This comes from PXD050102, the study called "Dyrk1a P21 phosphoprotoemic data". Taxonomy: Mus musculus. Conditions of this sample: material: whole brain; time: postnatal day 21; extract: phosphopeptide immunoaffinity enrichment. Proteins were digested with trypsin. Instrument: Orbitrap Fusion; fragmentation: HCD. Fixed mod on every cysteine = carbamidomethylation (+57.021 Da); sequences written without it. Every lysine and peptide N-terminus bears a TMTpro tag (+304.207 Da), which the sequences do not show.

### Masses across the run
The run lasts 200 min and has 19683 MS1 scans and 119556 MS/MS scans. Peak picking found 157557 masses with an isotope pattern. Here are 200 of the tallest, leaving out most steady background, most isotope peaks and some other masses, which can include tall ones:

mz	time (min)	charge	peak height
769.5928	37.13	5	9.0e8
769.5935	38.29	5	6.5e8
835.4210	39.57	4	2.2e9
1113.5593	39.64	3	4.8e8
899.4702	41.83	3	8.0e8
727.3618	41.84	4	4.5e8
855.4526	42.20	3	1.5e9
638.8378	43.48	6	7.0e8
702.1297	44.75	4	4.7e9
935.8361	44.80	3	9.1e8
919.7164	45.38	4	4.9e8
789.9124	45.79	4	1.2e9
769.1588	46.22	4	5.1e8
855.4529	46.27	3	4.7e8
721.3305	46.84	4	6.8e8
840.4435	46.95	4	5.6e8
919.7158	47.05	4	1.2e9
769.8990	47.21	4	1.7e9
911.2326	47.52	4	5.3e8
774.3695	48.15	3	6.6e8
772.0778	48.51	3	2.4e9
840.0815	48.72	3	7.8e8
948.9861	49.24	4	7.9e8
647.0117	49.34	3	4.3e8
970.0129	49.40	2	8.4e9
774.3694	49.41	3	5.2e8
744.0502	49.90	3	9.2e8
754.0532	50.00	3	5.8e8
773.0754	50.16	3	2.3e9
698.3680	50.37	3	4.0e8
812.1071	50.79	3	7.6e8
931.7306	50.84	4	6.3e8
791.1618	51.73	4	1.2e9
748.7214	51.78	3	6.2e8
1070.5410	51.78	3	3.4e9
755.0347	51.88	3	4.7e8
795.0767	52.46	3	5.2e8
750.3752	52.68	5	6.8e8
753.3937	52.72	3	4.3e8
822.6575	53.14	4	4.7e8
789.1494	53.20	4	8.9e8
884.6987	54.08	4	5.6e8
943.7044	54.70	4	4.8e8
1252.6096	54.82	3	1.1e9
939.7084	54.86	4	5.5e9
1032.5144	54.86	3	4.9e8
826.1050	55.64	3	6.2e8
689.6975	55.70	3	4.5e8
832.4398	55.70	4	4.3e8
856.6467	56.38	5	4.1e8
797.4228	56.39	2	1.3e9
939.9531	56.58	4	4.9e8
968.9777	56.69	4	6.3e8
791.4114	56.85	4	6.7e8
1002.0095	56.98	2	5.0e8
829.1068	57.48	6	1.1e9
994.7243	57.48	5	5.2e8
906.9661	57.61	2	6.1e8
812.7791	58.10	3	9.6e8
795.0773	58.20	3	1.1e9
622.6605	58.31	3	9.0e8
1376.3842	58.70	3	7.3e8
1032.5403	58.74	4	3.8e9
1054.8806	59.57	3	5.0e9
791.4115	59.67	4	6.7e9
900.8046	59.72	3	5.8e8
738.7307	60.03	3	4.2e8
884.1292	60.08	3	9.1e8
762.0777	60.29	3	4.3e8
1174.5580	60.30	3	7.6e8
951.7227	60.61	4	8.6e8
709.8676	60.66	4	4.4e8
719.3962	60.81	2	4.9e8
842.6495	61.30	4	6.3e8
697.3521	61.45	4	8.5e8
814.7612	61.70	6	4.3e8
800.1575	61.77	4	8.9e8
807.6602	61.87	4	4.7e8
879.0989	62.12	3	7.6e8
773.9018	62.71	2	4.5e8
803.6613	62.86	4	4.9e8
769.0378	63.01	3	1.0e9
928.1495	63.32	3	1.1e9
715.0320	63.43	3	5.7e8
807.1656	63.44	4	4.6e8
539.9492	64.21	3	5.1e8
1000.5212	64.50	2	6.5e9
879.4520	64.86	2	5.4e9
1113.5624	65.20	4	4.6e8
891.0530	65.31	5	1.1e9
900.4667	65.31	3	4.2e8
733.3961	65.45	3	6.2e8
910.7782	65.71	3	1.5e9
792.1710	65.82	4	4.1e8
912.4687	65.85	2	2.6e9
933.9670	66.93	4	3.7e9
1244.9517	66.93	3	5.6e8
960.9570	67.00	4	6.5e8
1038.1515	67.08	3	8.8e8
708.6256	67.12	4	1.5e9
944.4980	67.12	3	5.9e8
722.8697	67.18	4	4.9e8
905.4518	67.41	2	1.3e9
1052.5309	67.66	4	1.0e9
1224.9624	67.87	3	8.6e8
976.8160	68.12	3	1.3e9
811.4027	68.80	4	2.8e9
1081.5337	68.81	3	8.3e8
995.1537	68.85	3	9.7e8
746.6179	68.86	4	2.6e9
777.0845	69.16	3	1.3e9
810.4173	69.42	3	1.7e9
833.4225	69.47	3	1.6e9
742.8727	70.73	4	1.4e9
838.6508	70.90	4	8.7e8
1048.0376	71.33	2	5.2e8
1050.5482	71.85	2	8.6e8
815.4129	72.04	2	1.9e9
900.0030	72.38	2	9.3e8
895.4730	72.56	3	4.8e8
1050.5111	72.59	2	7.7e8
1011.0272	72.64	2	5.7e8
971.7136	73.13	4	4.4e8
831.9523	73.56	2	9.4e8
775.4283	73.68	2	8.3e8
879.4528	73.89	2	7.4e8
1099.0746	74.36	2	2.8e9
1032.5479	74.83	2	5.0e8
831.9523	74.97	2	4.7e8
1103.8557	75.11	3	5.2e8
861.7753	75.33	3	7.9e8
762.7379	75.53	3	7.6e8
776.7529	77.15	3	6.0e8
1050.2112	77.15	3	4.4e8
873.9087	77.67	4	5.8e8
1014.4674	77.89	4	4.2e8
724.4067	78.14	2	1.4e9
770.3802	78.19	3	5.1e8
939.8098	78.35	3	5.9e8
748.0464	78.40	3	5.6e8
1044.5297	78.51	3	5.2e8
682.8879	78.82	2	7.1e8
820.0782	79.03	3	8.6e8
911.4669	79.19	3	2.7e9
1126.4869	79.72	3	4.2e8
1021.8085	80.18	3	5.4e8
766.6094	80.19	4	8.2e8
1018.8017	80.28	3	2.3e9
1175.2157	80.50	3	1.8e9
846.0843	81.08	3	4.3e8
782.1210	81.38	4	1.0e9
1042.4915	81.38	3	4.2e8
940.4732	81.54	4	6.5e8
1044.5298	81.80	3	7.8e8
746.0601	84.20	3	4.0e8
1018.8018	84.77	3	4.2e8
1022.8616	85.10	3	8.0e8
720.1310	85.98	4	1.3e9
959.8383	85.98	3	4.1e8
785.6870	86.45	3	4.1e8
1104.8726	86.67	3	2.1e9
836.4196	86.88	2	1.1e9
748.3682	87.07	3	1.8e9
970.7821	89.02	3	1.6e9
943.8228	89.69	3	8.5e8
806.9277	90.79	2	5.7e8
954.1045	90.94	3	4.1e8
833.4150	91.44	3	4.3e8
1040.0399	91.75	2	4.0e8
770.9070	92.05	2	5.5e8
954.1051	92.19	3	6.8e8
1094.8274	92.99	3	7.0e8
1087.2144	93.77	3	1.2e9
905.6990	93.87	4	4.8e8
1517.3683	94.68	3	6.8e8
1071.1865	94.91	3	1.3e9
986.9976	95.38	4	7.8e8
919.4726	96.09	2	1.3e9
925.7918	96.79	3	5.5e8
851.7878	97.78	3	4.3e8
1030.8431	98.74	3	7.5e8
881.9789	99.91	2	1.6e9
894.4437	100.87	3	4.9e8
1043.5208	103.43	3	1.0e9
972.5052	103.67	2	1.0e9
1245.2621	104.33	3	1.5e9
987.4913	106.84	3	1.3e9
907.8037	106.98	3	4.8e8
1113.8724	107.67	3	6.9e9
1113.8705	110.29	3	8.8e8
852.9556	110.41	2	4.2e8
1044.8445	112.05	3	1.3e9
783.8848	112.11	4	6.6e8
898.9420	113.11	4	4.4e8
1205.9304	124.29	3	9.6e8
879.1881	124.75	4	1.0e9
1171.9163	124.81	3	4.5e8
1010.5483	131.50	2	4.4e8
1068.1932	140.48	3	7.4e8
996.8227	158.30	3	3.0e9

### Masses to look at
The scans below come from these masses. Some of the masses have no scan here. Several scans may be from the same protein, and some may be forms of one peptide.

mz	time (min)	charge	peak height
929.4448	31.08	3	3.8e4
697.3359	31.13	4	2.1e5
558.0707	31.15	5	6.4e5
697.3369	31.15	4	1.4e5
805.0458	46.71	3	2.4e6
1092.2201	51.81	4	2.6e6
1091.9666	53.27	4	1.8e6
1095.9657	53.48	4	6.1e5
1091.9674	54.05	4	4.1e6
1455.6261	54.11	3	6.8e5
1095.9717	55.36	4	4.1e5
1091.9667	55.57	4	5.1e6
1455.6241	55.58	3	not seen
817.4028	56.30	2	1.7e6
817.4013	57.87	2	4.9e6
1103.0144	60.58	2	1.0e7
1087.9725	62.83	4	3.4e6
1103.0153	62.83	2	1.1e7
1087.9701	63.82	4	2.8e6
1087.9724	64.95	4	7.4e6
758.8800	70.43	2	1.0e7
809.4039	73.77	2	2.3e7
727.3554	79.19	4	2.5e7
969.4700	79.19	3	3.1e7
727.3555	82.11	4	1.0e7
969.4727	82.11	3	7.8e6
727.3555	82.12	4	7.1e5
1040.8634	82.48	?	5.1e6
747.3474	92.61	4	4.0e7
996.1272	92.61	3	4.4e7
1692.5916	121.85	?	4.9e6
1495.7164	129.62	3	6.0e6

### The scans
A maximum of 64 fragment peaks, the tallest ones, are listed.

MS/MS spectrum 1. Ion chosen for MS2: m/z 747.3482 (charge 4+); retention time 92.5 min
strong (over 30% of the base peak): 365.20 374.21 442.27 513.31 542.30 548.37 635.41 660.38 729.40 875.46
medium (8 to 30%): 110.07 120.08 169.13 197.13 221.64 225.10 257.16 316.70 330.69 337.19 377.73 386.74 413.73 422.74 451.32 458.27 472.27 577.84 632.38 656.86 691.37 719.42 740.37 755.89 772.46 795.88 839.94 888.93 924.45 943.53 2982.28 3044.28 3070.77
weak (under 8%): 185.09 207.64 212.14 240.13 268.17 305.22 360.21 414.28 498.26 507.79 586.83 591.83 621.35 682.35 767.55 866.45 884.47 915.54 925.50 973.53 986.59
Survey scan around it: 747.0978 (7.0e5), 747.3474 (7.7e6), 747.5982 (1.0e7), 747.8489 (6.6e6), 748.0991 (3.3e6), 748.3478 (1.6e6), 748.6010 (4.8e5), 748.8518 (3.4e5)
Putative peptide: HAFSPVAS(+79.97)VES(+79.97)AS(+79.97)GETLHSPK [98%]
Protein: Alpha-2-HS-glycoprotein (Ahsg, P29699)
Fragment annotation:
548.37: y2
365.20: b4-H2O 2+
635.41: y3
374.21: b4 2+
513.31: b2
442.27: b1
660.38: b3
542.30: b8-H3PO4 2+
729.40: b4-H2O
169.13: int(PV-CO)
110.07: immonium H
221.64: b1 2+
257.16: b2 2+
772.46: y4
422.74: b5 2+
472.27: b6 2+
451.32: y1
330.69: b3 2+
413.73: b5-H2O 2+
120.08: immonium F
197.13: int(PV)
656.86: y10-H3PO4 2+
943.53: b6
386.74: y4 2+
740.37: y11-H3PO4 2+
225.10: int(HS)
632.38: a3
377.73: y4-H2O 2+
185.09: int(SP)
591.83: b9-H3PO4 2+
507.79: b7 2+
621.35: y9-H3PO4 2+
414.28: a1
268.17: int(PVA)
986.59: y6
586.83: y8 2+
305.22: cleaved tag
915.54: a6

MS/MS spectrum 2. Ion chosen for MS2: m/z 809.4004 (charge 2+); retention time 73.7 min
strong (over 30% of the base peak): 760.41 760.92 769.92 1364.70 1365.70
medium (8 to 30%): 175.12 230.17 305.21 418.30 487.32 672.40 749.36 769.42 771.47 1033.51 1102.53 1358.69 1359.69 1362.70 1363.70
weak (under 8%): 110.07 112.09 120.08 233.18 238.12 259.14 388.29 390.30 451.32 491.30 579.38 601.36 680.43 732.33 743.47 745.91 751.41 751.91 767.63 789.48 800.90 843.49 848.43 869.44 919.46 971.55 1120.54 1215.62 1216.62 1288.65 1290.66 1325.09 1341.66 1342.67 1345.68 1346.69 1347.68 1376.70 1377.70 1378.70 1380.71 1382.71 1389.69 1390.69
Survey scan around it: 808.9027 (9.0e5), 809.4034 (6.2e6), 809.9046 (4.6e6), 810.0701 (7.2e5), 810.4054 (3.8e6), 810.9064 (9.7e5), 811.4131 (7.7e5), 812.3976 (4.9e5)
Putative peptide: LS(+79.97)GGAVPSASMTR [99%]
Protein: Protein NDRG4 (Ndrg4, Q8BTG7)
Fragment annotation:
760.92: precursor-H3PO4 2+ isotope
760.41: precursor-H3PO4 2+
749.36: y7
771.47: b6-H3PO4
305.21: cleaved tag
418.30: b1
487.32: b2-H3PO4
1033.51: y11
175.12: y1
672.40: b5-H3PO4
1102.53: y12-H3PO4
390.30: a1
869.44: b6
732.33: y7-NH3
259.14: y2-NH3
848.43: y8
800.90: precursor-NH3 2+
112.09: immonium R-NH3
919.46: y9
601.36: b4-H3PO4

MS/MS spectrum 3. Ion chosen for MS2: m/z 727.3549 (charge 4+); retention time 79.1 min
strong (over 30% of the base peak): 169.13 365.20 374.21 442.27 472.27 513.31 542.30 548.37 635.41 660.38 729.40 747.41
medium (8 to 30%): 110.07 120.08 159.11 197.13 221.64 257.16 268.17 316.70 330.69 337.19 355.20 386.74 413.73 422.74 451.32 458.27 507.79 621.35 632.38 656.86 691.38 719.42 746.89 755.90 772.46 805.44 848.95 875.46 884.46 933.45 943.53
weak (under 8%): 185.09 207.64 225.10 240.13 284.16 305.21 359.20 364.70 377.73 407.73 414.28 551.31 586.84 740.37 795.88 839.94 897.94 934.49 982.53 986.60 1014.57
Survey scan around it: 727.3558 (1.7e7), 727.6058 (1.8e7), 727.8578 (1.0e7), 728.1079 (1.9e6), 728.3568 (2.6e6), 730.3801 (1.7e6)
Relative to scan 1, the neutral mass is about 79.97 Da lighter. Recurring here: that scan's b7 2+, y1, y2, y3, y4, y4 2+, y6 and y8 2+.
Putative peptide: HAFSPVASVES(+79.97)AS(+79.97)GETLHSPK [65%]; or HAFSPVAS(+79.97)VESAS(+79.97)GETLHSPK [30%]
Protein: Alpha-2-HS-glycoprotein (Ahsg, P29699)
Fragment annotation for the first candidate:
365.20: b4-H2O 2+
548.37: y2
747.41: b4
374.21: b4 2+
635.41: y3
513.31: b2
442.27: b1
542.30: b8-H2O 2+
660.38: b3
169.13: int(PV-CO)
729.40: b4-H2O
472.27: b6 2+
221.64: b1 2+
422.74: b5 2+
772.46: y4
257.16: b2 2+
197.13: int(PV)
451.32: y1
120.08: immonium F
413.73: b5-H2O 2+
330.69: b3 2+
110.07: immonium H
507.79: b7 2+
268.17: int(PVA)
355.20: int(SPVA)
656.86: y10-H3PO4 2+
943.53: b6
719.42: a4
632.38: a3
386.74: y4 2+
933.45: y15-H3PO4 2+
621.35: y9-H3PO4 2+
284.16: int(SPV)
586.84: y8 2+
897.94: y14-H3PO4 2+
305.21: cleaved tag
551.31: b8 2+
185.09: int(SP)
414.28: a1
377.73: y4-H2O 2+
986.60: y6
225.10: int(HS)
740.37: y11-H3PO4 2+
1014.57: b7

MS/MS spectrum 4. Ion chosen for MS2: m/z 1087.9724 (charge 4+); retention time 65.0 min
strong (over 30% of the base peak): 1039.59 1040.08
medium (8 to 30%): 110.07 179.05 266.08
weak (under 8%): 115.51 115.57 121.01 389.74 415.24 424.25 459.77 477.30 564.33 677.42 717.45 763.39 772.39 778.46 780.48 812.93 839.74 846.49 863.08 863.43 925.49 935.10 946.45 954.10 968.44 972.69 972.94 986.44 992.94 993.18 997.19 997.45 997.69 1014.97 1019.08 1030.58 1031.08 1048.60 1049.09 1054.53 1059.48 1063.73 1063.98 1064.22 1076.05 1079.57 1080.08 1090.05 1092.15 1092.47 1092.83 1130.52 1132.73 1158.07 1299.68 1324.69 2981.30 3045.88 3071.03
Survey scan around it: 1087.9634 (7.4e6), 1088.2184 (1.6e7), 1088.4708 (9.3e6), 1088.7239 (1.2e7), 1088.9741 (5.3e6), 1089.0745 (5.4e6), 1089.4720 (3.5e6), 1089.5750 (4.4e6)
Putative peptide: TASLTSASSVDGSRPQPCAHSDSS(+79.97)EGMGQVNHTMEVSC [25%]; or TASLTSASSVDGSRPQPCAHSDS(+79.97)SEGMGQVNHTMEVSC [25%]; or TASLTSASSVDGSRPQPCAHS(+79.97)DSSEGMGQVNHTMEVSC [25%]; or TASLTSASSVDGSRPQPCAHSDSSEGMGQVNHT(+79.97)MEVSC [15%]
Protein: Protein NDRG4 (Ndrg4, Q8BTG7)
Fragment annotation for the first candidate:
110.07: immonium H
266.08: y2
179.05: y1
1324.69: b11
925.49: b16 2+
564.33: b3
677.42: b4
812.93: b14 2+
778.46: b5
839.74: b22 3+
1158.07: b20 2+
477.30: b2
986.44: b26 3+
772.39: b20 3+

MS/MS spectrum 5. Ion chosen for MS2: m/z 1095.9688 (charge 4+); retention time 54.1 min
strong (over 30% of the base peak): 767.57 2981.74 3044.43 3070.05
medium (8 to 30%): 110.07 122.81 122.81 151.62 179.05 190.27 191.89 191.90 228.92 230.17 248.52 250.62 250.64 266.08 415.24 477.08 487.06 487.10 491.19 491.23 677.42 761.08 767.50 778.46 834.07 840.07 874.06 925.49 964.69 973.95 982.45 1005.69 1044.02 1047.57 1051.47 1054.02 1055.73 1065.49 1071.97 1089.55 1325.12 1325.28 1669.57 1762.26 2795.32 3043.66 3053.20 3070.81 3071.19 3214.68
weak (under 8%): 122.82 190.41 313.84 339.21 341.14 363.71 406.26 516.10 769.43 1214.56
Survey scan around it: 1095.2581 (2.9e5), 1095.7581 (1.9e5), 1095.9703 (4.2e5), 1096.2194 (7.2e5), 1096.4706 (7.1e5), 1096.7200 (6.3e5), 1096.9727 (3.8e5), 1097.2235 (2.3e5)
Putative peptide: TASLTSASSVDGSRPQPCAHSDSS(+79.97)EGM(+15.99)GQVNHTM(+15.99)EVSC [15%]; or TASLTSASSVDGSRPQPCAHSDS(+79.97)SEGM(+15.99)GQVNHTM(+15.99)EVSC [15%]; or TASLTSASSVDGSRPQPCAHS(+79.97)DSSEGM(+15.99)GQVNHTM(+15.99)EVSC [15%]; or TASLTSASSVDGSRPQPCAHSDSSEGM(+15.99)GQVNHT(+79.97)M(+15.99)EVSC [10%]
Protein: Protein NDRG4 (Ndrg4, Q8BTG7), if the peptide is right
Fragment annotation for the first candidate:
925.49: b16 2+
110.07: immonium H
1089.55: b19 2+
677.42: b4
179.05: y1
266.08: y2
778.46: b5
1054.02: b18 2+
406.26: b1

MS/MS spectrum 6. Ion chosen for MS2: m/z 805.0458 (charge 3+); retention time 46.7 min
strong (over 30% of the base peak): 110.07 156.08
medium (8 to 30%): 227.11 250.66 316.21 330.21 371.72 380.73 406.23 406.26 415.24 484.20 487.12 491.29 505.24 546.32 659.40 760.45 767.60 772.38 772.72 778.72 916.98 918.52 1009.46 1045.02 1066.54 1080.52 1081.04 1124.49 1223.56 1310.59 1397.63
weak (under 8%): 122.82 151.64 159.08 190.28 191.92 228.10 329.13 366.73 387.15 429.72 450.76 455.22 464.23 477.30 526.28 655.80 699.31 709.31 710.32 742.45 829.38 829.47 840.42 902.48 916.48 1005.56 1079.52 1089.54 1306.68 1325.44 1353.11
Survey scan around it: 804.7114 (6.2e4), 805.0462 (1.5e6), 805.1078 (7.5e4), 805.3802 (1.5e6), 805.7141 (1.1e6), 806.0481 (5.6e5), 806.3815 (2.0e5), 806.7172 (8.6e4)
Putative peptide: TAS(+79.97)LTSASSVDGSRPQPCAH [98%]
Protein: Protein NDRG4 (Ndrg4, Q8BTG7)
Fragment annotation:
156.08: y1
110.07: immonium H
484.20: y4
659.40: b4-H3PO4
1009.46: y9
1124.49: y10
772.72: precursor-H3PO4 3+ isotope
546.32: b3-H3PO4
227.11: y2
505.24: y9 2+
1397.63: y13
1045.02: b18-H3PO4 2+
1223.56: y11
760.45: b5-H3PO4
406.26: b1
1310.59: y12
772.38: precursor-H3PO4 3+
916.98: b16-H3PO4 2+ isotope
918.52: b7-H3PO4
1306.68: b11-H3PO4
477.30: b2
916.48: b16-H3PO4 2+
840.42: b5-H2O
329.13: int(PCA)
655.80: y12 2+
1005.56: b8-H3PO4
709.31: y6
159.08: int(SA)
387.15: y3
699.31: y13 2+

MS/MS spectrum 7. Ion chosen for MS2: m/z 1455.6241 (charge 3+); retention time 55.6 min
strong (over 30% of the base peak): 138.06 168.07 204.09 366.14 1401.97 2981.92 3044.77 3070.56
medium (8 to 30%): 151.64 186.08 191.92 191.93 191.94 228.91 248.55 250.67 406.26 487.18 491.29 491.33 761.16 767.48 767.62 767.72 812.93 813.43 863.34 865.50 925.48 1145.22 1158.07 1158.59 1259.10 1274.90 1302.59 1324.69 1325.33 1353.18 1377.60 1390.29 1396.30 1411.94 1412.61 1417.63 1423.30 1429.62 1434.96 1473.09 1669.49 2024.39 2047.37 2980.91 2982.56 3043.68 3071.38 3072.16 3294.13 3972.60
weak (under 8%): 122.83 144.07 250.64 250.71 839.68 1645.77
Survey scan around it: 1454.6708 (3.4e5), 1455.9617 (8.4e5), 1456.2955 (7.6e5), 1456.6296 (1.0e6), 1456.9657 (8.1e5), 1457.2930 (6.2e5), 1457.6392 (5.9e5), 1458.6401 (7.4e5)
Putative peptide: TASLTSASSVDGSRPQPCAHSDS(+79.97)SEGM(+15.99)GQVNHTMEVSC [30%]; or TASLTSASSVDGSRPQPCAHSDSS(+79.97)EGM(+15.99)GQVNHTMEVSC [25%]
Protein: Protein NDRG4 (Ndrg4, Q8BTG7), if the peptide is right
Fragment annotation for the first candidate:
1324.69: b11
1158.07: b20 2+
406.26: b1
925.48: b16 2+
1259.10: b22 2+
813.43: b14 2+ isotope
863.34: y7
1377.60: b24-NH3 2+
812.93: b14 2+
865.50: b6
1645.77: b30-H3PO4 2+

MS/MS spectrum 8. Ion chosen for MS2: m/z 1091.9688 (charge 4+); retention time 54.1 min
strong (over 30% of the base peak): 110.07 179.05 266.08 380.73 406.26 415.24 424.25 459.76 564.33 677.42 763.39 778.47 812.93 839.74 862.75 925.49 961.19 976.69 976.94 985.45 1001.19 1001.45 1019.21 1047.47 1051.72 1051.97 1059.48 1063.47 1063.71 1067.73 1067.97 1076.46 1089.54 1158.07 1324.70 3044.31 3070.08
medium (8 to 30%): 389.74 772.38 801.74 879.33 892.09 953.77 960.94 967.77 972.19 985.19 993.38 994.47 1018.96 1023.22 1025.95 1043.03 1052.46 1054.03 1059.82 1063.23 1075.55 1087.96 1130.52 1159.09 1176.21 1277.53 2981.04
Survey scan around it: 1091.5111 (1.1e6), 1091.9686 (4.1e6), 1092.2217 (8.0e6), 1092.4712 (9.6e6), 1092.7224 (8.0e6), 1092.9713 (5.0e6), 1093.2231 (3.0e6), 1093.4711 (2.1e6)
Putative peptide: TASLTSASSVDGSRPQPCAHSDS(+79.97)SEGMGQVNHTM(+15.99)EVSC [35%]; or TASLTSASSVDGSRPQPCAHSDSS(+79.97)EGMGQVNHTM(+15.99)EVSC [30%]; or TASLTSASSVDGSRPQPCAHS(+79.97)DSSEGMGQVNHTM(+15.99)EVSC [25%]
Protein: Protein NDRG4 (Ndrg4, Q8BTG7)
Fragment annotation for the first candidate:
266.08: y2
110.07: immonium H
179.05: y1
925.49: b16 2+
1089.54: b19 2+
1324.70: b11
564.33: b3
677.42: b4
812.93: b14 2+
839.74: b22 3+
778.47: b5
406.26: b1
1158.07: b20 2+
1054.03: b18 2+
993.38: y8
772.38: b20 3+
1277.53: y11
879.33: y7

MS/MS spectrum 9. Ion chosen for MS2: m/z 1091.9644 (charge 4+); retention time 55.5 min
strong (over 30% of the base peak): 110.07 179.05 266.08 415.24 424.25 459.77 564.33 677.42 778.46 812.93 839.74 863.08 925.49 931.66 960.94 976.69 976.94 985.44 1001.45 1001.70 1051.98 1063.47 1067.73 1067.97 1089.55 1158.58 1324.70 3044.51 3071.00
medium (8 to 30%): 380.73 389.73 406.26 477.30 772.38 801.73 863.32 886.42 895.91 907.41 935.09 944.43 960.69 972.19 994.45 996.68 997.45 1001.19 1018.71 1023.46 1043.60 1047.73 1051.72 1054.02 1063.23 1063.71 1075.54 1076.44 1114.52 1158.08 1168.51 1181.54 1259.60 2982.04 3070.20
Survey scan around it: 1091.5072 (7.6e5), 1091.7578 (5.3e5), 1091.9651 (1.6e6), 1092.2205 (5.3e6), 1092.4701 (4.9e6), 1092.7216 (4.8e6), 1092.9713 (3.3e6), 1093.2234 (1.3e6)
Putative peptide: TASLTSASSVDGSRPQPCAHSDS(+79.97)SEGM(+15.99)GQVNHTMEVSC [30%]; or TASLTSASSVDGSRPQPCAHSDSS(+79.97)EGM(+15.99)GQVNHTMEVSC [30%]; or TASLTSASSVDGSRPQPCAHS(+79.97)DSSEGM(+15.99)GQVNHTMEVSC [25%]
Protein: Protein NDRG4 (Ndrg4, Q8BTG7)
Fragment annotation for the first candidate:
266.08: y2
179.05: y1
110.07: immonium H
564.33: b3
1089.55: b19 2+
677.42: b4
1324.70: b11
925.49: b16 2+
812.93: b14 2+
839.74: b22 3+
778.46: b5
1158.58: b20 2+ isotope
1054.02: b18 2+
406.26: b1
1076.44: y9
477.30: b2
772.38: b20 3+
1158.08: b20 2+

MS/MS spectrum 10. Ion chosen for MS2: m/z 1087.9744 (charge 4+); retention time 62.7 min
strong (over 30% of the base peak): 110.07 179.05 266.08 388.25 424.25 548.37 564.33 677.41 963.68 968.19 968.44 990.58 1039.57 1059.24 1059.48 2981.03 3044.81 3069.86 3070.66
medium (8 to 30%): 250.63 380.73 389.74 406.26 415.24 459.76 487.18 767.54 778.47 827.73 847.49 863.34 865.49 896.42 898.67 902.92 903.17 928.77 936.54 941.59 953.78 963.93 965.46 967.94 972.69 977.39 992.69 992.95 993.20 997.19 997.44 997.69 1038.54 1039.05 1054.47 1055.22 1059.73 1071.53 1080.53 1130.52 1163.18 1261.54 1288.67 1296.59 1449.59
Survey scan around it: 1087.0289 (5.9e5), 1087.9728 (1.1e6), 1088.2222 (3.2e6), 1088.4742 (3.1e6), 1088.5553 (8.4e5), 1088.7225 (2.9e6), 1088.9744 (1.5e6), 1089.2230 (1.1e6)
Putative peptide: TASLTSAS(+79.97)SVDGSRPQPCAHSDSSEGMGQVNHTMEVSC [50%]; or TASLTSASS(+79.97)VDGSRPQPCAHSDSSEGMGQVNHTMEVSC [20%]; or TASLTS(+79.97)ASSVDGSRPQPCAHSDSSEGMGQVNHTMEVSC [10%]
Protein: Protein NDRG4 (Ndrg4, Q8BTG7)
Fragment annotation for the first candidate:
266.08: y2
179.05: y1
110.07: immonium H
677.41: b4
564.33: b3
778.47: b5
406.26: b1
1080.53: b19-H3PO4 2+
977.39: y8
1261.54: y11
965.46: b16 2+
863.34: y7
847.49: b6-H2O
1449.59: y13
936.54: b7
865.49: b6

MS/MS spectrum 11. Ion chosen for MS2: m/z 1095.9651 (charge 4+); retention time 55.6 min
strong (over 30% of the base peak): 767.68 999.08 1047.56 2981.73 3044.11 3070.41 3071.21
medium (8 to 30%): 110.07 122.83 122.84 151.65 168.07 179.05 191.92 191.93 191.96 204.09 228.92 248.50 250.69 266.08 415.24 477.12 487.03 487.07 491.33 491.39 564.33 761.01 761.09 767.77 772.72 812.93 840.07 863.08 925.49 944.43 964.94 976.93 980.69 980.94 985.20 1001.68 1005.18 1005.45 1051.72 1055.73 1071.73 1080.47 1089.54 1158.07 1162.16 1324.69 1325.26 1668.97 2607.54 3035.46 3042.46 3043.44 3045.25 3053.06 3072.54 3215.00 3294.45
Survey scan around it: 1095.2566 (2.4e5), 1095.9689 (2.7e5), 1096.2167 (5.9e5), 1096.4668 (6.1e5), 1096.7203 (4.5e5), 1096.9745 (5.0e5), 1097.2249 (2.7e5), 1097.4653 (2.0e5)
Putative peptide: TASLTSASSVDGSRPQPCAHSDSS(+79.97)EGM(+15.99)GQVNHTM(+15.99)EVSC [20%]; or TASLTSASSVDGSRPQPCAHSDS(+79.97)SEGM(+15.99)GQVNHTM(+15.99)EVSC [20%]; or TASLTSASSVDGSRPQPCAHS(+79.97)DSSEGM(+15.99)GQVNHTM(+15.99)EVSC [10%]; or TASLTSASSVDGSRPQPCAHSDSSEGM(+15.99)GQVNHT(+79.97)M(+15.99)EVSC [10%]
Protein: Protein NDRG4 (Ndrg4, Q8BTG7), if the peptide is right
Fragment annotation for the first candidate:
179.05: y1
1089.54: b19 2+
925.49: b16 2+
110.07: immonium H
266.08: y2
1324.69: b11
812.93: b14 2+
564.33: b3
1158.07: b20 2+

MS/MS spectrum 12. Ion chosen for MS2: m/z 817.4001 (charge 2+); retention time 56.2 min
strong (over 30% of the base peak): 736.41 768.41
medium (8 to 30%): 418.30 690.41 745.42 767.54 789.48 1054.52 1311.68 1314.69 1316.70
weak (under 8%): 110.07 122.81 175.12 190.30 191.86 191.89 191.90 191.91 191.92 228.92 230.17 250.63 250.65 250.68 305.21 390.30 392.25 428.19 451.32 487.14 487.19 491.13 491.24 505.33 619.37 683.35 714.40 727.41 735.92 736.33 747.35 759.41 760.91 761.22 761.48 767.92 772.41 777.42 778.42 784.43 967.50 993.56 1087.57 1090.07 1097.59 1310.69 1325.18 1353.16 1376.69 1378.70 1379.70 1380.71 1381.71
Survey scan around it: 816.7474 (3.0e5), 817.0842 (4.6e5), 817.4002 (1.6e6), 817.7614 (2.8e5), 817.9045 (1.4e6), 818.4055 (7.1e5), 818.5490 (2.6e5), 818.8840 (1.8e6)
Putative peptide: LSGGAVPS(+79.97)ASM(+15.99)TR [50%]; or LSGGAVPSAS(+79.97)M(+15.99)TR [35%]; or LSGGAVPSASM(+15.99)T(+79.97)R [15%]
Protein: Protein NDRG4 (Ndrg4, Q8BTG7)
Fragment annotation for the first candidate:
768.41: precursor-H3PO4 2+
789.48: b6
690.41: b5
418.30: b1
505.33: b2
305.21: cleaved tag
175.12: y1
761.48: a6
747.35: y7-H3PO4
390.30: a1
619.37: b4

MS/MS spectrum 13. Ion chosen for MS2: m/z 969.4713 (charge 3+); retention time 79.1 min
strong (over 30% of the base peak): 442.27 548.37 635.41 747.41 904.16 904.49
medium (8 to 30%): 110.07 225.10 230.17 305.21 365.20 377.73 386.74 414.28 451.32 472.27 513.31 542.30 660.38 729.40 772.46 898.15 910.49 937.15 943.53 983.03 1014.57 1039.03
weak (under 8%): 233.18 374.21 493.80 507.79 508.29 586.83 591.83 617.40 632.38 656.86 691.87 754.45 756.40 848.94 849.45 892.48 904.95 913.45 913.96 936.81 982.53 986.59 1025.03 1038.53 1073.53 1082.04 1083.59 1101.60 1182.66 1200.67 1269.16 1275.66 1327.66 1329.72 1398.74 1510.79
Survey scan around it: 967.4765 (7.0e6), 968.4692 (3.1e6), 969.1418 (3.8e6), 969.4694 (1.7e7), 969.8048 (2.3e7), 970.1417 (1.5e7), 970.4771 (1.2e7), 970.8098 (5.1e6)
Against scan 1, this peptide measures about 79.97 Da lighter. Shared peaks include scan 1's b7 2+, y1, y2, y3, y4, y4 2+, y6 and y8 2+.
Putative peptide: HAFSPVASVES(+79.97)AS(+79.97)GETLHSPK [90%]; or HAFSPVAS(+79.97)VESAS(+79.97)GETLHSPK [5%]
Protein: Alpha-2-HS-glycoprotein (Ahsg, P29699)
Fragment annotation for the first candidate:
548.37: y2
635.41: y3
747.41: b4
442.27: b1
772.46: y4
513.31: b2
660.38: b3
451.32: y1
110.07: immonium H
542.30: b8-H2O 2+
943.53: b6
937.15: precursor-H3PO4 3+ isotope
1014.57: b7
386.74: y4 2+
225.10: int(HS)
305.21: cleaved tag
414.28: a1
365.20: b4-H2O 2+
729.40: b4-H2O
377.73: y4-H2O 2+
472.27: b6 2+
936.81: precursor-H3PO4 3+
1200.67: b9
1101.60: b8
1329.72: b10
656.86: y10-H3PO4 2+
1083.59: b8-H2O
508.29: b7 2+ isotope
591.83: b9-H2O 2+
493.80: y6 2+
374.21: b4 2+
1182.66: b9-H2O
986.59: y6
617.40: y3-H2O
632.38: a3
507.79: b7 2+
586.83: y8 2+
754.45: y4-H2O
1398.74: b11-H3PO4

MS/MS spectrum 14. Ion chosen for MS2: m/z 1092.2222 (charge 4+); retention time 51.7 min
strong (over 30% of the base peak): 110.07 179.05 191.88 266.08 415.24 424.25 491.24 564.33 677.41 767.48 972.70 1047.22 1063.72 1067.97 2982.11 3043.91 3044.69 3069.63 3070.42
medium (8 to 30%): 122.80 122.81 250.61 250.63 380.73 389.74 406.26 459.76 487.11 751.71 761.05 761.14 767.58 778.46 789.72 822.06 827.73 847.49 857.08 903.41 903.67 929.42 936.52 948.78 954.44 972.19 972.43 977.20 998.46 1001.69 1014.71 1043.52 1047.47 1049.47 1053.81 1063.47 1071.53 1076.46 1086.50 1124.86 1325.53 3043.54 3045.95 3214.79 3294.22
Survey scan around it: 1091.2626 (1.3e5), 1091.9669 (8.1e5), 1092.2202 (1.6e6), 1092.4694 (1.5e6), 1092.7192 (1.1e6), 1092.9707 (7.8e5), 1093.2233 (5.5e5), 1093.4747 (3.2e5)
Putative peptide: TASLTS(+79.97)ASSVDGSRPQPCAHSDSSEGM(+15.99)GQVNHTMEVSC via the M+1 peak [55%]
Protein: Protein NDRG4 (Ndrg4, Q8BTG7), if the peptide is right
Fragment annotation:
266.08: y2
110.07: immonium H
179.05: y1
564.33: b3
677.41: b4
778.46: b5
406.26: b1
847.49: b6-H3PO4

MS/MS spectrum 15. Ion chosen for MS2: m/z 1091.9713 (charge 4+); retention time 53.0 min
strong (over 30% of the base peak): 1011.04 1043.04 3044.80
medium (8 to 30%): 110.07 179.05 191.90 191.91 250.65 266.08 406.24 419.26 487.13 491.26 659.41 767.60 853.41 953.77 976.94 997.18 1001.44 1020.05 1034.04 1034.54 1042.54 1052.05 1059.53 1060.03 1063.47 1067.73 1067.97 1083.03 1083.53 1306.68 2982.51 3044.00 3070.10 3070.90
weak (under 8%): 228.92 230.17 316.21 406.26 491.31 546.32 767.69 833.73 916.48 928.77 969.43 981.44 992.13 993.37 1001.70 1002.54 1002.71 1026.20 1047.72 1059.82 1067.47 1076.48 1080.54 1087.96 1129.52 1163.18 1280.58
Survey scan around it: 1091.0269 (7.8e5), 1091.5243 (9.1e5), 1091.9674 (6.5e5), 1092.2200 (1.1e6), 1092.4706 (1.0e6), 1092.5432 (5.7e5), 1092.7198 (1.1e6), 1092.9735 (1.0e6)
Putative peptide: TAS(+79.97)LTSASSVDGSRPQPCAHSDSSEGMGQVNHTM(+15.99)EVSC [40%]; or TASLTS(+79.97)ASSVDGSRPQPCAHSDSSEGMGQVNHTM(+15.99)EVSC [5%]; or TASLT(+79.97)SASSVDGSRPQPCAHSDSSEGMGQVNHTM(+15.99)EVSC [5%]; or TAS(+79.97)LTSASSVDGSRPQPCAHSDSSEGM(+15.99)GQVNHTMEVSC [5%]
Protein: Protein NDRG4 (Ndrg4, Q8BTG7), if the peptide is right
Fragment annotation for the first candidate:
179.05: y1
266.08: y2
110.07: immonium H
1067.73: precursor-H3PO4 4+ isotope
659.41: b4-H3PO4
1306.68: b11-H3PO4
1067.97: precursor-H3PO4 4+ 2nd isotope
406.26: b1
993.37: y8
916.48: b16-H3PO4 2+
546.32: b3-H3PO4
1067.47: precursor-H3PO4 4+
1080.54: b19-H3PO4 2+
1129.52: b19 2+

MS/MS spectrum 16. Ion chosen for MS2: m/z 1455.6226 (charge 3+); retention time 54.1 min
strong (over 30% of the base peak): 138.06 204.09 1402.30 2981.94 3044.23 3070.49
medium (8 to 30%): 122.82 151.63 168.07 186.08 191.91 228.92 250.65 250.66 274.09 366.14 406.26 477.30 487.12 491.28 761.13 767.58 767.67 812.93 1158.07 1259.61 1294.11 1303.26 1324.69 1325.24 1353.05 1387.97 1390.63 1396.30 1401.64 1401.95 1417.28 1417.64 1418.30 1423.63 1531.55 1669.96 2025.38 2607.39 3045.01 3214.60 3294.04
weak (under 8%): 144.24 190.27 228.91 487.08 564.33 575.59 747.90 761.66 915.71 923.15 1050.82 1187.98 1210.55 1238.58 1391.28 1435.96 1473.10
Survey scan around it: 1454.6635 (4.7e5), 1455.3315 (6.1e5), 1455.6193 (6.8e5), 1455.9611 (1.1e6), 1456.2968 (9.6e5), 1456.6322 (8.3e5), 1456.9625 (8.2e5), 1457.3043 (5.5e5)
Putative peptide: TASLTSASSVDGSRPQPCAHSDS(+79.97)SEGM(+15.99)GQVNHTMEVSC [15%]; or TASLTSASSVDGSRPQPCAHS(+79.97)DSSEGMGQVNHTM(+15.99)EVSC [10%]; or TASLTSASSVDGSRPQPCAHSDSS(+79.97)EGM(+15.99)GQVNHTMEVSC [10%]; or TASLTSASSVDGSRPQPCAHS(+79.97)DSSEGM(+15.99)GQVNHTMEVSC [10%]
Protein: Protein NDRG4 (Ndrg4, Q8BTG7), if the peptide is right
Fragment annotation for the first candidate:
812.93: b14 2+
477.30: b2
1324.69: b11
1158.07: b20 2+
1401.64: b25-H3PO4 2+
406.26: b1
564.33: b3

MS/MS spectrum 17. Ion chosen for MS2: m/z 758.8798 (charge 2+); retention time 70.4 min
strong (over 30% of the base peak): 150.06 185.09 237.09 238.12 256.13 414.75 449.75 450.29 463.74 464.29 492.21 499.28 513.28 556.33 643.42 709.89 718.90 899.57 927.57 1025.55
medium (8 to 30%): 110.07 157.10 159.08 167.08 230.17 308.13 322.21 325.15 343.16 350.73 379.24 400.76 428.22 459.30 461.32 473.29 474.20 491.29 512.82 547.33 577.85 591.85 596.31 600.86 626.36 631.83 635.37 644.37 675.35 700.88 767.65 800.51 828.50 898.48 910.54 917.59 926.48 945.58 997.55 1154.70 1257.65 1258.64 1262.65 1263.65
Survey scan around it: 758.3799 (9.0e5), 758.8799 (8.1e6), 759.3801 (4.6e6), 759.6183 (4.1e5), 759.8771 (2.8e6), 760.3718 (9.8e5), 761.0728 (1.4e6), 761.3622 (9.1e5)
Putative peptide: RLS(+79.97)GGAVPSASM [99%]
Protein: Protein NDRG4 (Ndrg4, Q8BTG7)
Fragment annotation:
492.21: y5
709.89: precursor-H3PO4 2+
513.28: b7 2+
463.74: b6 2+
927.57: b7-H3PO4
464.29: b7-H3PO4 2+
237.09: y2
150.06: y1
256.13: int(PSA)
1025.55: b7
643.42: b3-H3PO4
414.75: b6-H3PO4 2+
238.12: int(PSA-H2O)
556.33: b9-H3PO4 2+
185.09: int(PS)
596.31: b9-H2O 2+
343.16: int(PSAS)
828.50: b6-H3PO4
997.55: a7
1263.65: b10-H2O isotope
591.85: b10-H3PO4 2+
1262.65: b10-H2O
635.37: b11-H3PO4 2+
926.48: b6
167.08: int(PS-H2O)
474.20: y5-H2O
631.83: b10-H2O 2+
512.82: b8-H3PO4 2+
159.08: int(SA)
157.10: int(PS-CO)
308.13: y3
898.48: a6
461.32: b1
675.35: b11-H2O 2+

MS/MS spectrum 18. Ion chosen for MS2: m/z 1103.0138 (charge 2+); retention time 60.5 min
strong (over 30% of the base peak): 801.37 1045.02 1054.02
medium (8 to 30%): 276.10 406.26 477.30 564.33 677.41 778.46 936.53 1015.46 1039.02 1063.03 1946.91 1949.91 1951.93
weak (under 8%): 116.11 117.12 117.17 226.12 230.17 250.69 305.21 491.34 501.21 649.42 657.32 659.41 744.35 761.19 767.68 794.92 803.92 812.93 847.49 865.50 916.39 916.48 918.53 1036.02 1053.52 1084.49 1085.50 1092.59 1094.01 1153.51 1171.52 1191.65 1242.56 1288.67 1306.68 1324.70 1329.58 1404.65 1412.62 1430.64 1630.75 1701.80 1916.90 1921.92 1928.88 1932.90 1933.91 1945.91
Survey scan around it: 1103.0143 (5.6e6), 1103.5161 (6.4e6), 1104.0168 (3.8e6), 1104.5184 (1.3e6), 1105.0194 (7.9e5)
Relative to scan 6, the neutral mass is about 208.10 Da lighter. Shared peaks include that scan's b1 and b2. Moved by the same mass: that scan's y4 to 276.10 (y2 here), y6 to 501.21 (y4 here), y9 to 801.37 (y7 here), y10 to 916.39 (y8 here), y11 to 1015.46 (y9 here).
Putative peptide: TASLTSASS(+79.97)VDGSRPQPC [85%]; or TASLTSAS(+79.97)SVDGSRPQPC [15%]
Protein: Protein NDRG4 (Ndrg4, Q8BTG7)
Fragment annotation for the first candidate:
1054.02: precursor-H3PO4 2+
801.37: y7
276.10: y2
406.26: b1
564.33: b3
477.30: b2
677.41: b4
778.46: b5
1015.46: y9
936.53: b7
1430.64: y14-H3PO4
1171.52: y11-H3PO4
1306.68: b11-H3PO4
1329.58: y13-H3PO4
1630.75: y16-H3PO4
803.92: b14-H3PO4 2+
918.53: b7-H2O
1701.80: y17-H3PO4
501.21: y4
1092.59: b9-H3PO4
305.21: cleaved tag
865.50: b6
916.39: y8
1094.01: precursor-H2O 2+
847.49: b6-H2O
1084.49: y10-H3PO4
649.42: a4
916.48: b16-H3PO4 2+
659.41: b4-H2O
744.35: y6
1404.65: b11
226.12: int(PQ)
657.32: y5
1191.65: b10-H3PO4
1242.56: y12-H3PO4

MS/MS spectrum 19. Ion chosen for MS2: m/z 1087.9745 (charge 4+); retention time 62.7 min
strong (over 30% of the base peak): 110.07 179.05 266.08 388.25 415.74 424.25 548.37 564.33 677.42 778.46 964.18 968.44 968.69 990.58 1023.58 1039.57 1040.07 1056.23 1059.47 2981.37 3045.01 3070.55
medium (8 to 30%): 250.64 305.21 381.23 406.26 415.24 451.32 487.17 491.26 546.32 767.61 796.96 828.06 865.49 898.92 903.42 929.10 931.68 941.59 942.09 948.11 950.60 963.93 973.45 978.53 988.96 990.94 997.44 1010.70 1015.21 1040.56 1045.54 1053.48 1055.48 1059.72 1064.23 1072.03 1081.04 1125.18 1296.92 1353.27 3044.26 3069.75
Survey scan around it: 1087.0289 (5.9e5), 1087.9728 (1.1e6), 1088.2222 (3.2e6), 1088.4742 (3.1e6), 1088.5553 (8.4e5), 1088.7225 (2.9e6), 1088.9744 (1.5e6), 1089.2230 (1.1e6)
Putative peptide: TASLTSASS(+79.97)VDGSRPQPCAHSDSSEGMGQVNHTMEVSC [20%]; or TASLTSASSVDGS(+79.97)RPQPCAHSDSSEGMGQVNHTMEVSC [5%]; or TASLTS(+79.97)ASSVDGSRPQPCAHSDSSEGMGQVNHTMEVSC [5%]; or TASLTSASSVDGSRPQPCAHS(+79.97)DSSEGMGQVNHTMEVSC [5%]
Protein: Protein NDRG4 (Ndrg4, Q8BTG7), if the peptide is right
Fragment annotation for the first candidate:
179.05: y1
266.08: y2
110.07: immonium H
677.42: b4
564.33: b3
778.46: b5
406.26: b1
546.32: b3-H2O
305.21: cleaved tag
865.49: b6

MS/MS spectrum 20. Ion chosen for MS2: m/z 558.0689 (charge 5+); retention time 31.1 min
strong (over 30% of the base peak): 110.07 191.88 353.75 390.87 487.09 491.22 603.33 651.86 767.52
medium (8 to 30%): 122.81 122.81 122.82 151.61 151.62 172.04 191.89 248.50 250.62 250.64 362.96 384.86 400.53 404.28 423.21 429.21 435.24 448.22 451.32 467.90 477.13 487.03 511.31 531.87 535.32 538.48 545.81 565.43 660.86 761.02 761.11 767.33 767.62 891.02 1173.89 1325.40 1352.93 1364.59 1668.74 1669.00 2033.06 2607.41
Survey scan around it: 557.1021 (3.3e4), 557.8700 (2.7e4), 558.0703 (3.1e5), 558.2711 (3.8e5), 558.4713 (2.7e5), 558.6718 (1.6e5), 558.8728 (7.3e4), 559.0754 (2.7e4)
Putative peptide: VMHTQCHSTPDS(+79.97)AEDVRK [90%]
Protein: Alpha-2-HS-glycoprotein (Ahsg, P29699)
Fragment annotation:
353.75: y3 2+
651.86: y9-H3PO4 2+
110.07: immonium H
603.33: y8-H3PO4 2+
545.81: y7-H3PO4 2+
535.32: b2
404.28: b1
511.31: y6 2+
538.48: precursor-H3PO4 5+
451.32: y1
429.21: b8 3+

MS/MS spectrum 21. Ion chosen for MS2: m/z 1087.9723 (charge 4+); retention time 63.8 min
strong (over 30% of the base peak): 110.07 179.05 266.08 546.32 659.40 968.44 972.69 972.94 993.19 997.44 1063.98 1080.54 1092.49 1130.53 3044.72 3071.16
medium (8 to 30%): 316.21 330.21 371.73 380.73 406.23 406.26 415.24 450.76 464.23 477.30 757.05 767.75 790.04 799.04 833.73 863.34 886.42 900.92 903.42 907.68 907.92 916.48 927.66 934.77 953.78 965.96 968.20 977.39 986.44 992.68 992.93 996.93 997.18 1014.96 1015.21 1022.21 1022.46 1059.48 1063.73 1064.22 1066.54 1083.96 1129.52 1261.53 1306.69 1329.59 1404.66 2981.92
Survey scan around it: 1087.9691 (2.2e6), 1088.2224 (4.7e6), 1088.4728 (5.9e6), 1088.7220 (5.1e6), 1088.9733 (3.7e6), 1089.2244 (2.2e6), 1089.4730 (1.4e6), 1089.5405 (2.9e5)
Relative to scan 18, this peptide measures about 2143.85 Da heavier. The peaks in common include that scan's b1, b2 and b11.
Putative peptide: TAS(+79.97)LTSASSVDGSRPQPCAHSDSSEGMGQVNHTMEVSC [90%]
Protein: Protein NDRG4 (Ndrg4, Q8BTG7)
Fragment annotation:
266.08: y2
179.05: y1
110.07: immonium H
659.40: b4-H3PO4
546.32: b3-H3PO4
1080.54: b19-H3PO4 2+
916.48: b16-H3PO4 2+
986.44: b26 3+
1306.69: b11-H3PO4
1129.52: b19 2+
477.30: b2
406.26: b1
1404.66: b11
863.34: y7
799.04: b20 3+
977.39: y8
1261.53: y11

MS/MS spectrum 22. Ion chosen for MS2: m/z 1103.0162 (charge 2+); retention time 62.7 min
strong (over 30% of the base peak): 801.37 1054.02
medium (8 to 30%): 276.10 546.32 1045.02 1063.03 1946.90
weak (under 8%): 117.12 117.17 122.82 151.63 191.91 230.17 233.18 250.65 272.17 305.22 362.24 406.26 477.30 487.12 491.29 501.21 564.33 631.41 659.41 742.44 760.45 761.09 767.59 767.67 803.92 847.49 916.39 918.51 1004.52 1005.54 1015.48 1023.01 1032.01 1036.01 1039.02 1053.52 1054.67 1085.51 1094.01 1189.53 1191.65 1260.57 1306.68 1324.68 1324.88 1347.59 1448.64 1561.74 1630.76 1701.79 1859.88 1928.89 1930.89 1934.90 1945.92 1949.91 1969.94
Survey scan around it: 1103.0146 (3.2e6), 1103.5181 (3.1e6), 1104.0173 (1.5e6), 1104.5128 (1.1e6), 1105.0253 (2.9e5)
The same precursor as scan 18, but 2 min later. A modification may sit on another residue here, which would move the fragments between the two sites. Shared peaks include scan 18's b1, b2, y2, y4, y7 and y8.
Putative peptide: TAS(+79.97)LTSASSVDGSRPQPC [98%]
Protein: Protein NDRG4 (Ndrg4, Q8BTG7)
Fragment annotation:
1054.02: precursor-H3PO4 2+
801.37: y7
276.10: y2
546.32: b3-H3PO4
406.26: b1
477.30: b2
1306.68: b11-H3PO4
1448.64: y14
1347.59: y13
1561.74: y15
659.41: b4-H3PO4
1189.53: y11
1094.01: precursor-H2O 2+
1260.57: y12
803.92: b14-H3PO4 2+
1630.76: y16-H3PO4
501.21: y4
1701.79: y17-H3PO4
305.22: cleaved tag
760.45: b5-H3PO4
847.49: b6-H3PO4
1191.65: b10-H3PO4
918.51: b7-H3PO4
916.39: y8

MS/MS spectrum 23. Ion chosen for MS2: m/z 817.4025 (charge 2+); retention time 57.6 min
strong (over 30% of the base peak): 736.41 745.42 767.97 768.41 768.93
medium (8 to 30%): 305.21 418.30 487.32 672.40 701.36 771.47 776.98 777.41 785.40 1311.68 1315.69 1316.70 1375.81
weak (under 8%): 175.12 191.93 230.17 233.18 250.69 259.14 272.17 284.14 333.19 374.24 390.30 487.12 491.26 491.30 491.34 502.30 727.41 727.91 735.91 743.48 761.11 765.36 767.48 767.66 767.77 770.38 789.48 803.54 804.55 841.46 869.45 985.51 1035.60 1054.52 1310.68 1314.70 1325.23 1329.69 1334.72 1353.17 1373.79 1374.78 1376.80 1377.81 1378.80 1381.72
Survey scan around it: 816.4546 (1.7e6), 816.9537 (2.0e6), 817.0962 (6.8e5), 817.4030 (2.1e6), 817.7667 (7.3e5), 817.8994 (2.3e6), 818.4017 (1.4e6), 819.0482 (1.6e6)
Relative to scan 2, the neutral mass is about 16.00 Da heavier. Shared peaks include scan 2's b1, b6 and y1. Moved by the same mass: scan 2's y7 to 765.36.
Putative peptide: LS(+79.97)GGAVPSASM(+15.99)TR [90%]
Protein: Protein NDRG4 (Ndrg4, Q8BTG7)
Fragment annotation:
768.41: precursor-H3PO4 2+
305.21: cleaved tag
785.40: precursor-CH4SO 2+
771.47: b6-H3PO4
701.36: y7-CH4SO
418.30: b1
487.32: b2-H3PO4
672.40: b5-H3PO4
985.51: y11-CH4SO
765.36: y7
175.12: y1
390.30: a1
869.45: b6
259.14: y2-NH3
770.38: b5

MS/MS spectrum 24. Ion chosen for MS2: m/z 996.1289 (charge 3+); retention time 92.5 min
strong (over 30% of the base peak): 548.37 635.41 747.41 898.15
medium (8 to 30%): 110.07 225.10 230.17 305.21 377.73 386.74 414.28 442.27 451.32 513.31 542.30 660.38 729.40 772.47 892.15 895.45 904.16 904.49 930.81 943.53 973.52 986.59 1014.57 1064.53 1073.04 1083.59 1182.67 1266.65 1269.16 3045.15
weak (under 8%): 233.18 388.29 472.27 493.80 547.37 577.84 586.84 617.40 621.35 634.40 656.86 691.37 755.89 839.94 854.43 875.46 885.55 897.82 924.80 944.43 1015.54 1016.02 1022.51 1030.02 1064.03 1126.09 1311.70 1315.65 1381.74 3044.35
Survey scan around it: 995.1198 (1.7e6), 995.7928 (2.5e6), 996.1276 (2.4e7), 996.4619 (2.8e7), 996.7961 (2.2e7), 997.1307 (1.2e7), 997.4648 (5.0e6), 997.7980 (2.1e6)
The same neutral mass as scan 1, at another charge and at about the same time. Shared peaks include scan 1's b6 2+, y1, y2, y3, y4, y4 2+, y6 and y8 2+.
Putative peptide: HAFSPVAS(+79.97)VES(+79.97)AS(+79.97)GETLHSPK [99%]
Protein: Alpha-2-HS-glycoprotein (Ahsg, P29699)
Fragment annotation:
548.37: y2
635.41: y3
747.41: b4
442.27: b1
772.47: y4
451.32: y1
660.38: b3
513.31: b2
943.53: b6
110.07: immonium H
386.74: y4 2+
1014.57: b7
377.73: y4-H2O 2+
305.21: cleaved tag
414.28: a1
1182.67: b9-H3PO4
986.59: y6
225.10: int(HS)
1083.59: b8-H3PO4
542.30: b8-H3PO4 2+
729.40: b4-H2O
586.84: y8 2+
1311.70: b10-H3PO4
621.35: y9-H3PO4 2+
656.86: y10-H3PO4 2+
493.80: y6 2+
617.40: y3-H2O
885.55: y5
472.27: b6 2+

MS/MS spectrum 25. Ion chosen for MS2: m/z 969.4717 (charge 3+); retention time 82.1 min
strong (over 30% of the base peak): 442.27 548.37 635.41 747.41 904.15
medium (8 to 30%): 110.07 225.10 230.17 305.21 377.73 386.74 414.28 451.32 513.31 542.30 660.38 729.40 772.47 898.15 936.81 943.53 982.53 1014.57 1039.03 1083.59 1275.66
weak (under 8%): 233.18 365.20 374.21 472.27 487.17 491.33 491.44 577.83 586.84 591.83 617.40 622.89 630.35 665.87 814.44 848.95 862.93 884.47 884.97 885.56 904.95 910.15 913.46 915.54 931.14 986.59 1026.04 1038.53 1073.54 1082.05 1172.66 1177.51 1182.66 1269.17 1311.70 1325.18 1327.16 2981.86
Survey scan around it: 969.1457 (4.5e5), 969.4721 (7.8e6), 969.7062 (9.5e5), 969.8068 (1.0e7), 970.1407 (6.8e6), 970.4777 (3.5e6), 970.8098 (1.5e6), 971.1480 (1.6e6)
The same precursor as scan 13, but 3 min later. A modification may sit on another residue here, which would move the fragments between the two sites. The peaks in common include scan 13's b7, y1, y2, y3, y4, y4 2+, y6 and y8 2+.
Putative peptide: HAFSPVAS(+79.97)VES(+79.97)ASGETLHSPK [95%]
Protein: Alpha-2-HS-glycoprotein (Ahsg, P29699)
Fragment annotation:
548.37: y2
635.41: y3
747.41: b4
442.27: b1
772.47: y4
110.07: immonium H
660.38: b3
513.31: b2
451.32: y1
943.53: b6
936.81: precursor-H3PO4 3+
1014.57: b7
729.40: b4-H2O
377.73: y4-H2O 2+
386.74: y4 2+
1083.59: b8-H3PO4
305.21: cleaved tag
414.28: a1
542.30: b8-H3PO4 2+
225.10: int(HS)
577.83: y8-H2O 2+
1182.66: b9-H3PO4
591.83: b9-H3PO4 2+
1311.70: b10-H3PO4
665.87: y10 2+
885.56: y5
472.27: b6 2+
986.59: y6
617.40: y3-H2O
586.84: y8 2+
365.20: b4-H2O 2+
814.44: y13-H3PO4 2+
1172.66: y8
630.35: y9 2+
915.54: a6
374.21: b4 2+

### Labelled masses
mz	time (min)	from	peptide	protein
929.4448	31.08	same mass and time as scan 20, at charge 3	VMHTQCHSTPDS(+79.97)AEDVRK	Ahsg
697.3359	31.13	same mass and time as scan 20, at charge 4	VMHTQCHSTPDS(+79.97)AEDVRK	Ahsg
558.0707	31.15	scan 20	VMHTQCHSTPDS(+79.97)AEDVRK	Ahsg
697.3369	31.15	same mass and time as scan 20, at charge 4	VMHTQCHSTPDS(+79.97)AEDVRK	Ahsg
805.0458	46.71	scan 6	TAS(+79.97)LTSASSVDGSRPQPCAH	Ndrg4
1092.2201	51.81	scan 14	TASLTS(+79.97)ASSVDGSRPQPCAHSDSSEGM(+15.99)GQVNHTMEVSC via the M+1 peak (uncertain)	Ndrg4, if the peptide is right
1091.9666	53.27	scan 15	TAS(+79.97)LTSASSVDGSRPQPCAHSDSSEGMGQVNHTM(+15.99)EVSC (only a guess)	Ndrg4, if the peptide is right
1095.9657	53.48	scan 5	TASLTSASSVDGSRPQPCAHSDSS(+79.97)EGM(+15.99)GQVNHTM(+15.99)EVSC (only a guess)	Ndrg4, if the peptide is right
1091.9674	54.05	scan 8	TASLTSASSVDGSRPQPCAHSDS(+79.97)SEGMGQVNHTM(+15.99)EVSC (site uncertain)	Ndrg4
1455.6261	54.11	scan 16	TASLTSASSVDGSRPQPCAHSDS(+79.97)SEGM(+15.99)GQVNHTMEVSC (only a guess)	Ndrg4, if the peptide is right
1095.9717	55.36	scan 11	TASLTSASSVDGSRPQPCAHSDSS(+79.97)EGM(+15.99)GQVNHTM(+15.99)EVSC (only a guess)	Ndrg4, if the peptide is right
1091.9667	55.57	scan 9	TASLTSASSVDGSRPQPCAHSDS(+79.97)SEGM(+15.99)GQVNHTMEVSC (site uncertain)	Ndrg4
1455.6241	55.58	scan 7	TASLTSASSVDGSRPQPCAHSDS(+79.97)SEGM(+15.99)GQVNHTMEVSC (only a guess)	Ndrg4, if the peptide is right
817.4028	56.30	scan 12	LSGGAVPS(+79.97)ASM(+15.99)TR (site uncertain)	Ndrg4
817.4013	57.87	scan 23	LS(+79.97)GGAVPSASM(+15.99)TR	Ndrg4
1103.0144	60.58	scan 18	TASLTSASS(+79.97)VDGSRPQPC (site uncertain)	Ndrg4
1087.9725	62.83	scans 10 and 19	TASLTSAS(+79.97)SVDGSRPQPCAHSDSSEGMGQVNHTMEVSC (site uncertain)	Ndrg4
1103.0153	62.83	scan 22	TAS(+79.97)LTSASSVDGSRPQPC	Ndrg4
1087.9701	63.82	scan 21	TAS(+79.97)LTSASSVDGSRPQPCAHSDSSEGMGQVNHTMEVSC	Ndrg4
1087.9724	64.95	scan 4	TASLTSASSVDGSRPQPCAHSDSS(+79.97)EGMGQVNHTMEVSC (site uncertain)	Ndrg4
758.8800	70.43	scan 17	RLS(+79.97)GGAVPSASM	Ndrg4
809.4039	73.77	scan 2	LS(+79.97)GGAVPSASMTR	Ndrg4
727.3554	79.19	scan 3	HAFSPVASVES(+79.97)AS(+79.97)GETLHSPK (site uncertain)	Ahsg
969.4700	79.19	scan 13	HAFSPVASVES(+79.97)AS(+79.97)GETLHSPK (site uncertain)	Ahsg
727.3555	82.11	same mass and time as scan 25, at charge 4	HAFSPVAS(+79.97)VES(+79.97)ASGETLHSPK	Ahsg
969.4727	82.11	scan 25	HAFSPVAS(+79.97)VES(+79.97)ASGETLHSPK	Ahsg
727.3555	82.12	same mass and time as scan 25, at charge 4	HAFSPVAS(+79.97)VES(+79.97)ASGETLHSPK	Ahsg
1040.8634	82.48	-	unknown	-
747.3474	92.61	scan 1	HAFSPVAS(+79.97)VES(+79.97)AS(+79.97)GETLHSPK	Ahsg
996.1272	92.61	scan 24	HAFSPVAS(+79.97)VES(+79.97)AS(+79.97)GETLHSPK	Ahsg
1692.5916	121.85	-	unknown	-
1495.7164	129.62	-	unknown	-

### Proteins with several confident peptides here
- Scans 1, 3, 13, 20, 24 and 25: 2 peptides of Alpha-2-HS-glycoprotein (Ahsg, P29699). These scans cover residues 127-144 and 302-322 of its 345 residues.
- Scans 2, 4, 6, 8, 9, 10, 12, 17, 18, 21, 22 and 23: 5 peptides of Protein NDRG4 (Ndrg4, Q8BTG7). These scans cover residues 296-309 and 315-352 of its 352 residues. Scans 5, 7, 11, 14, 15, 16 and 19 may belong here too.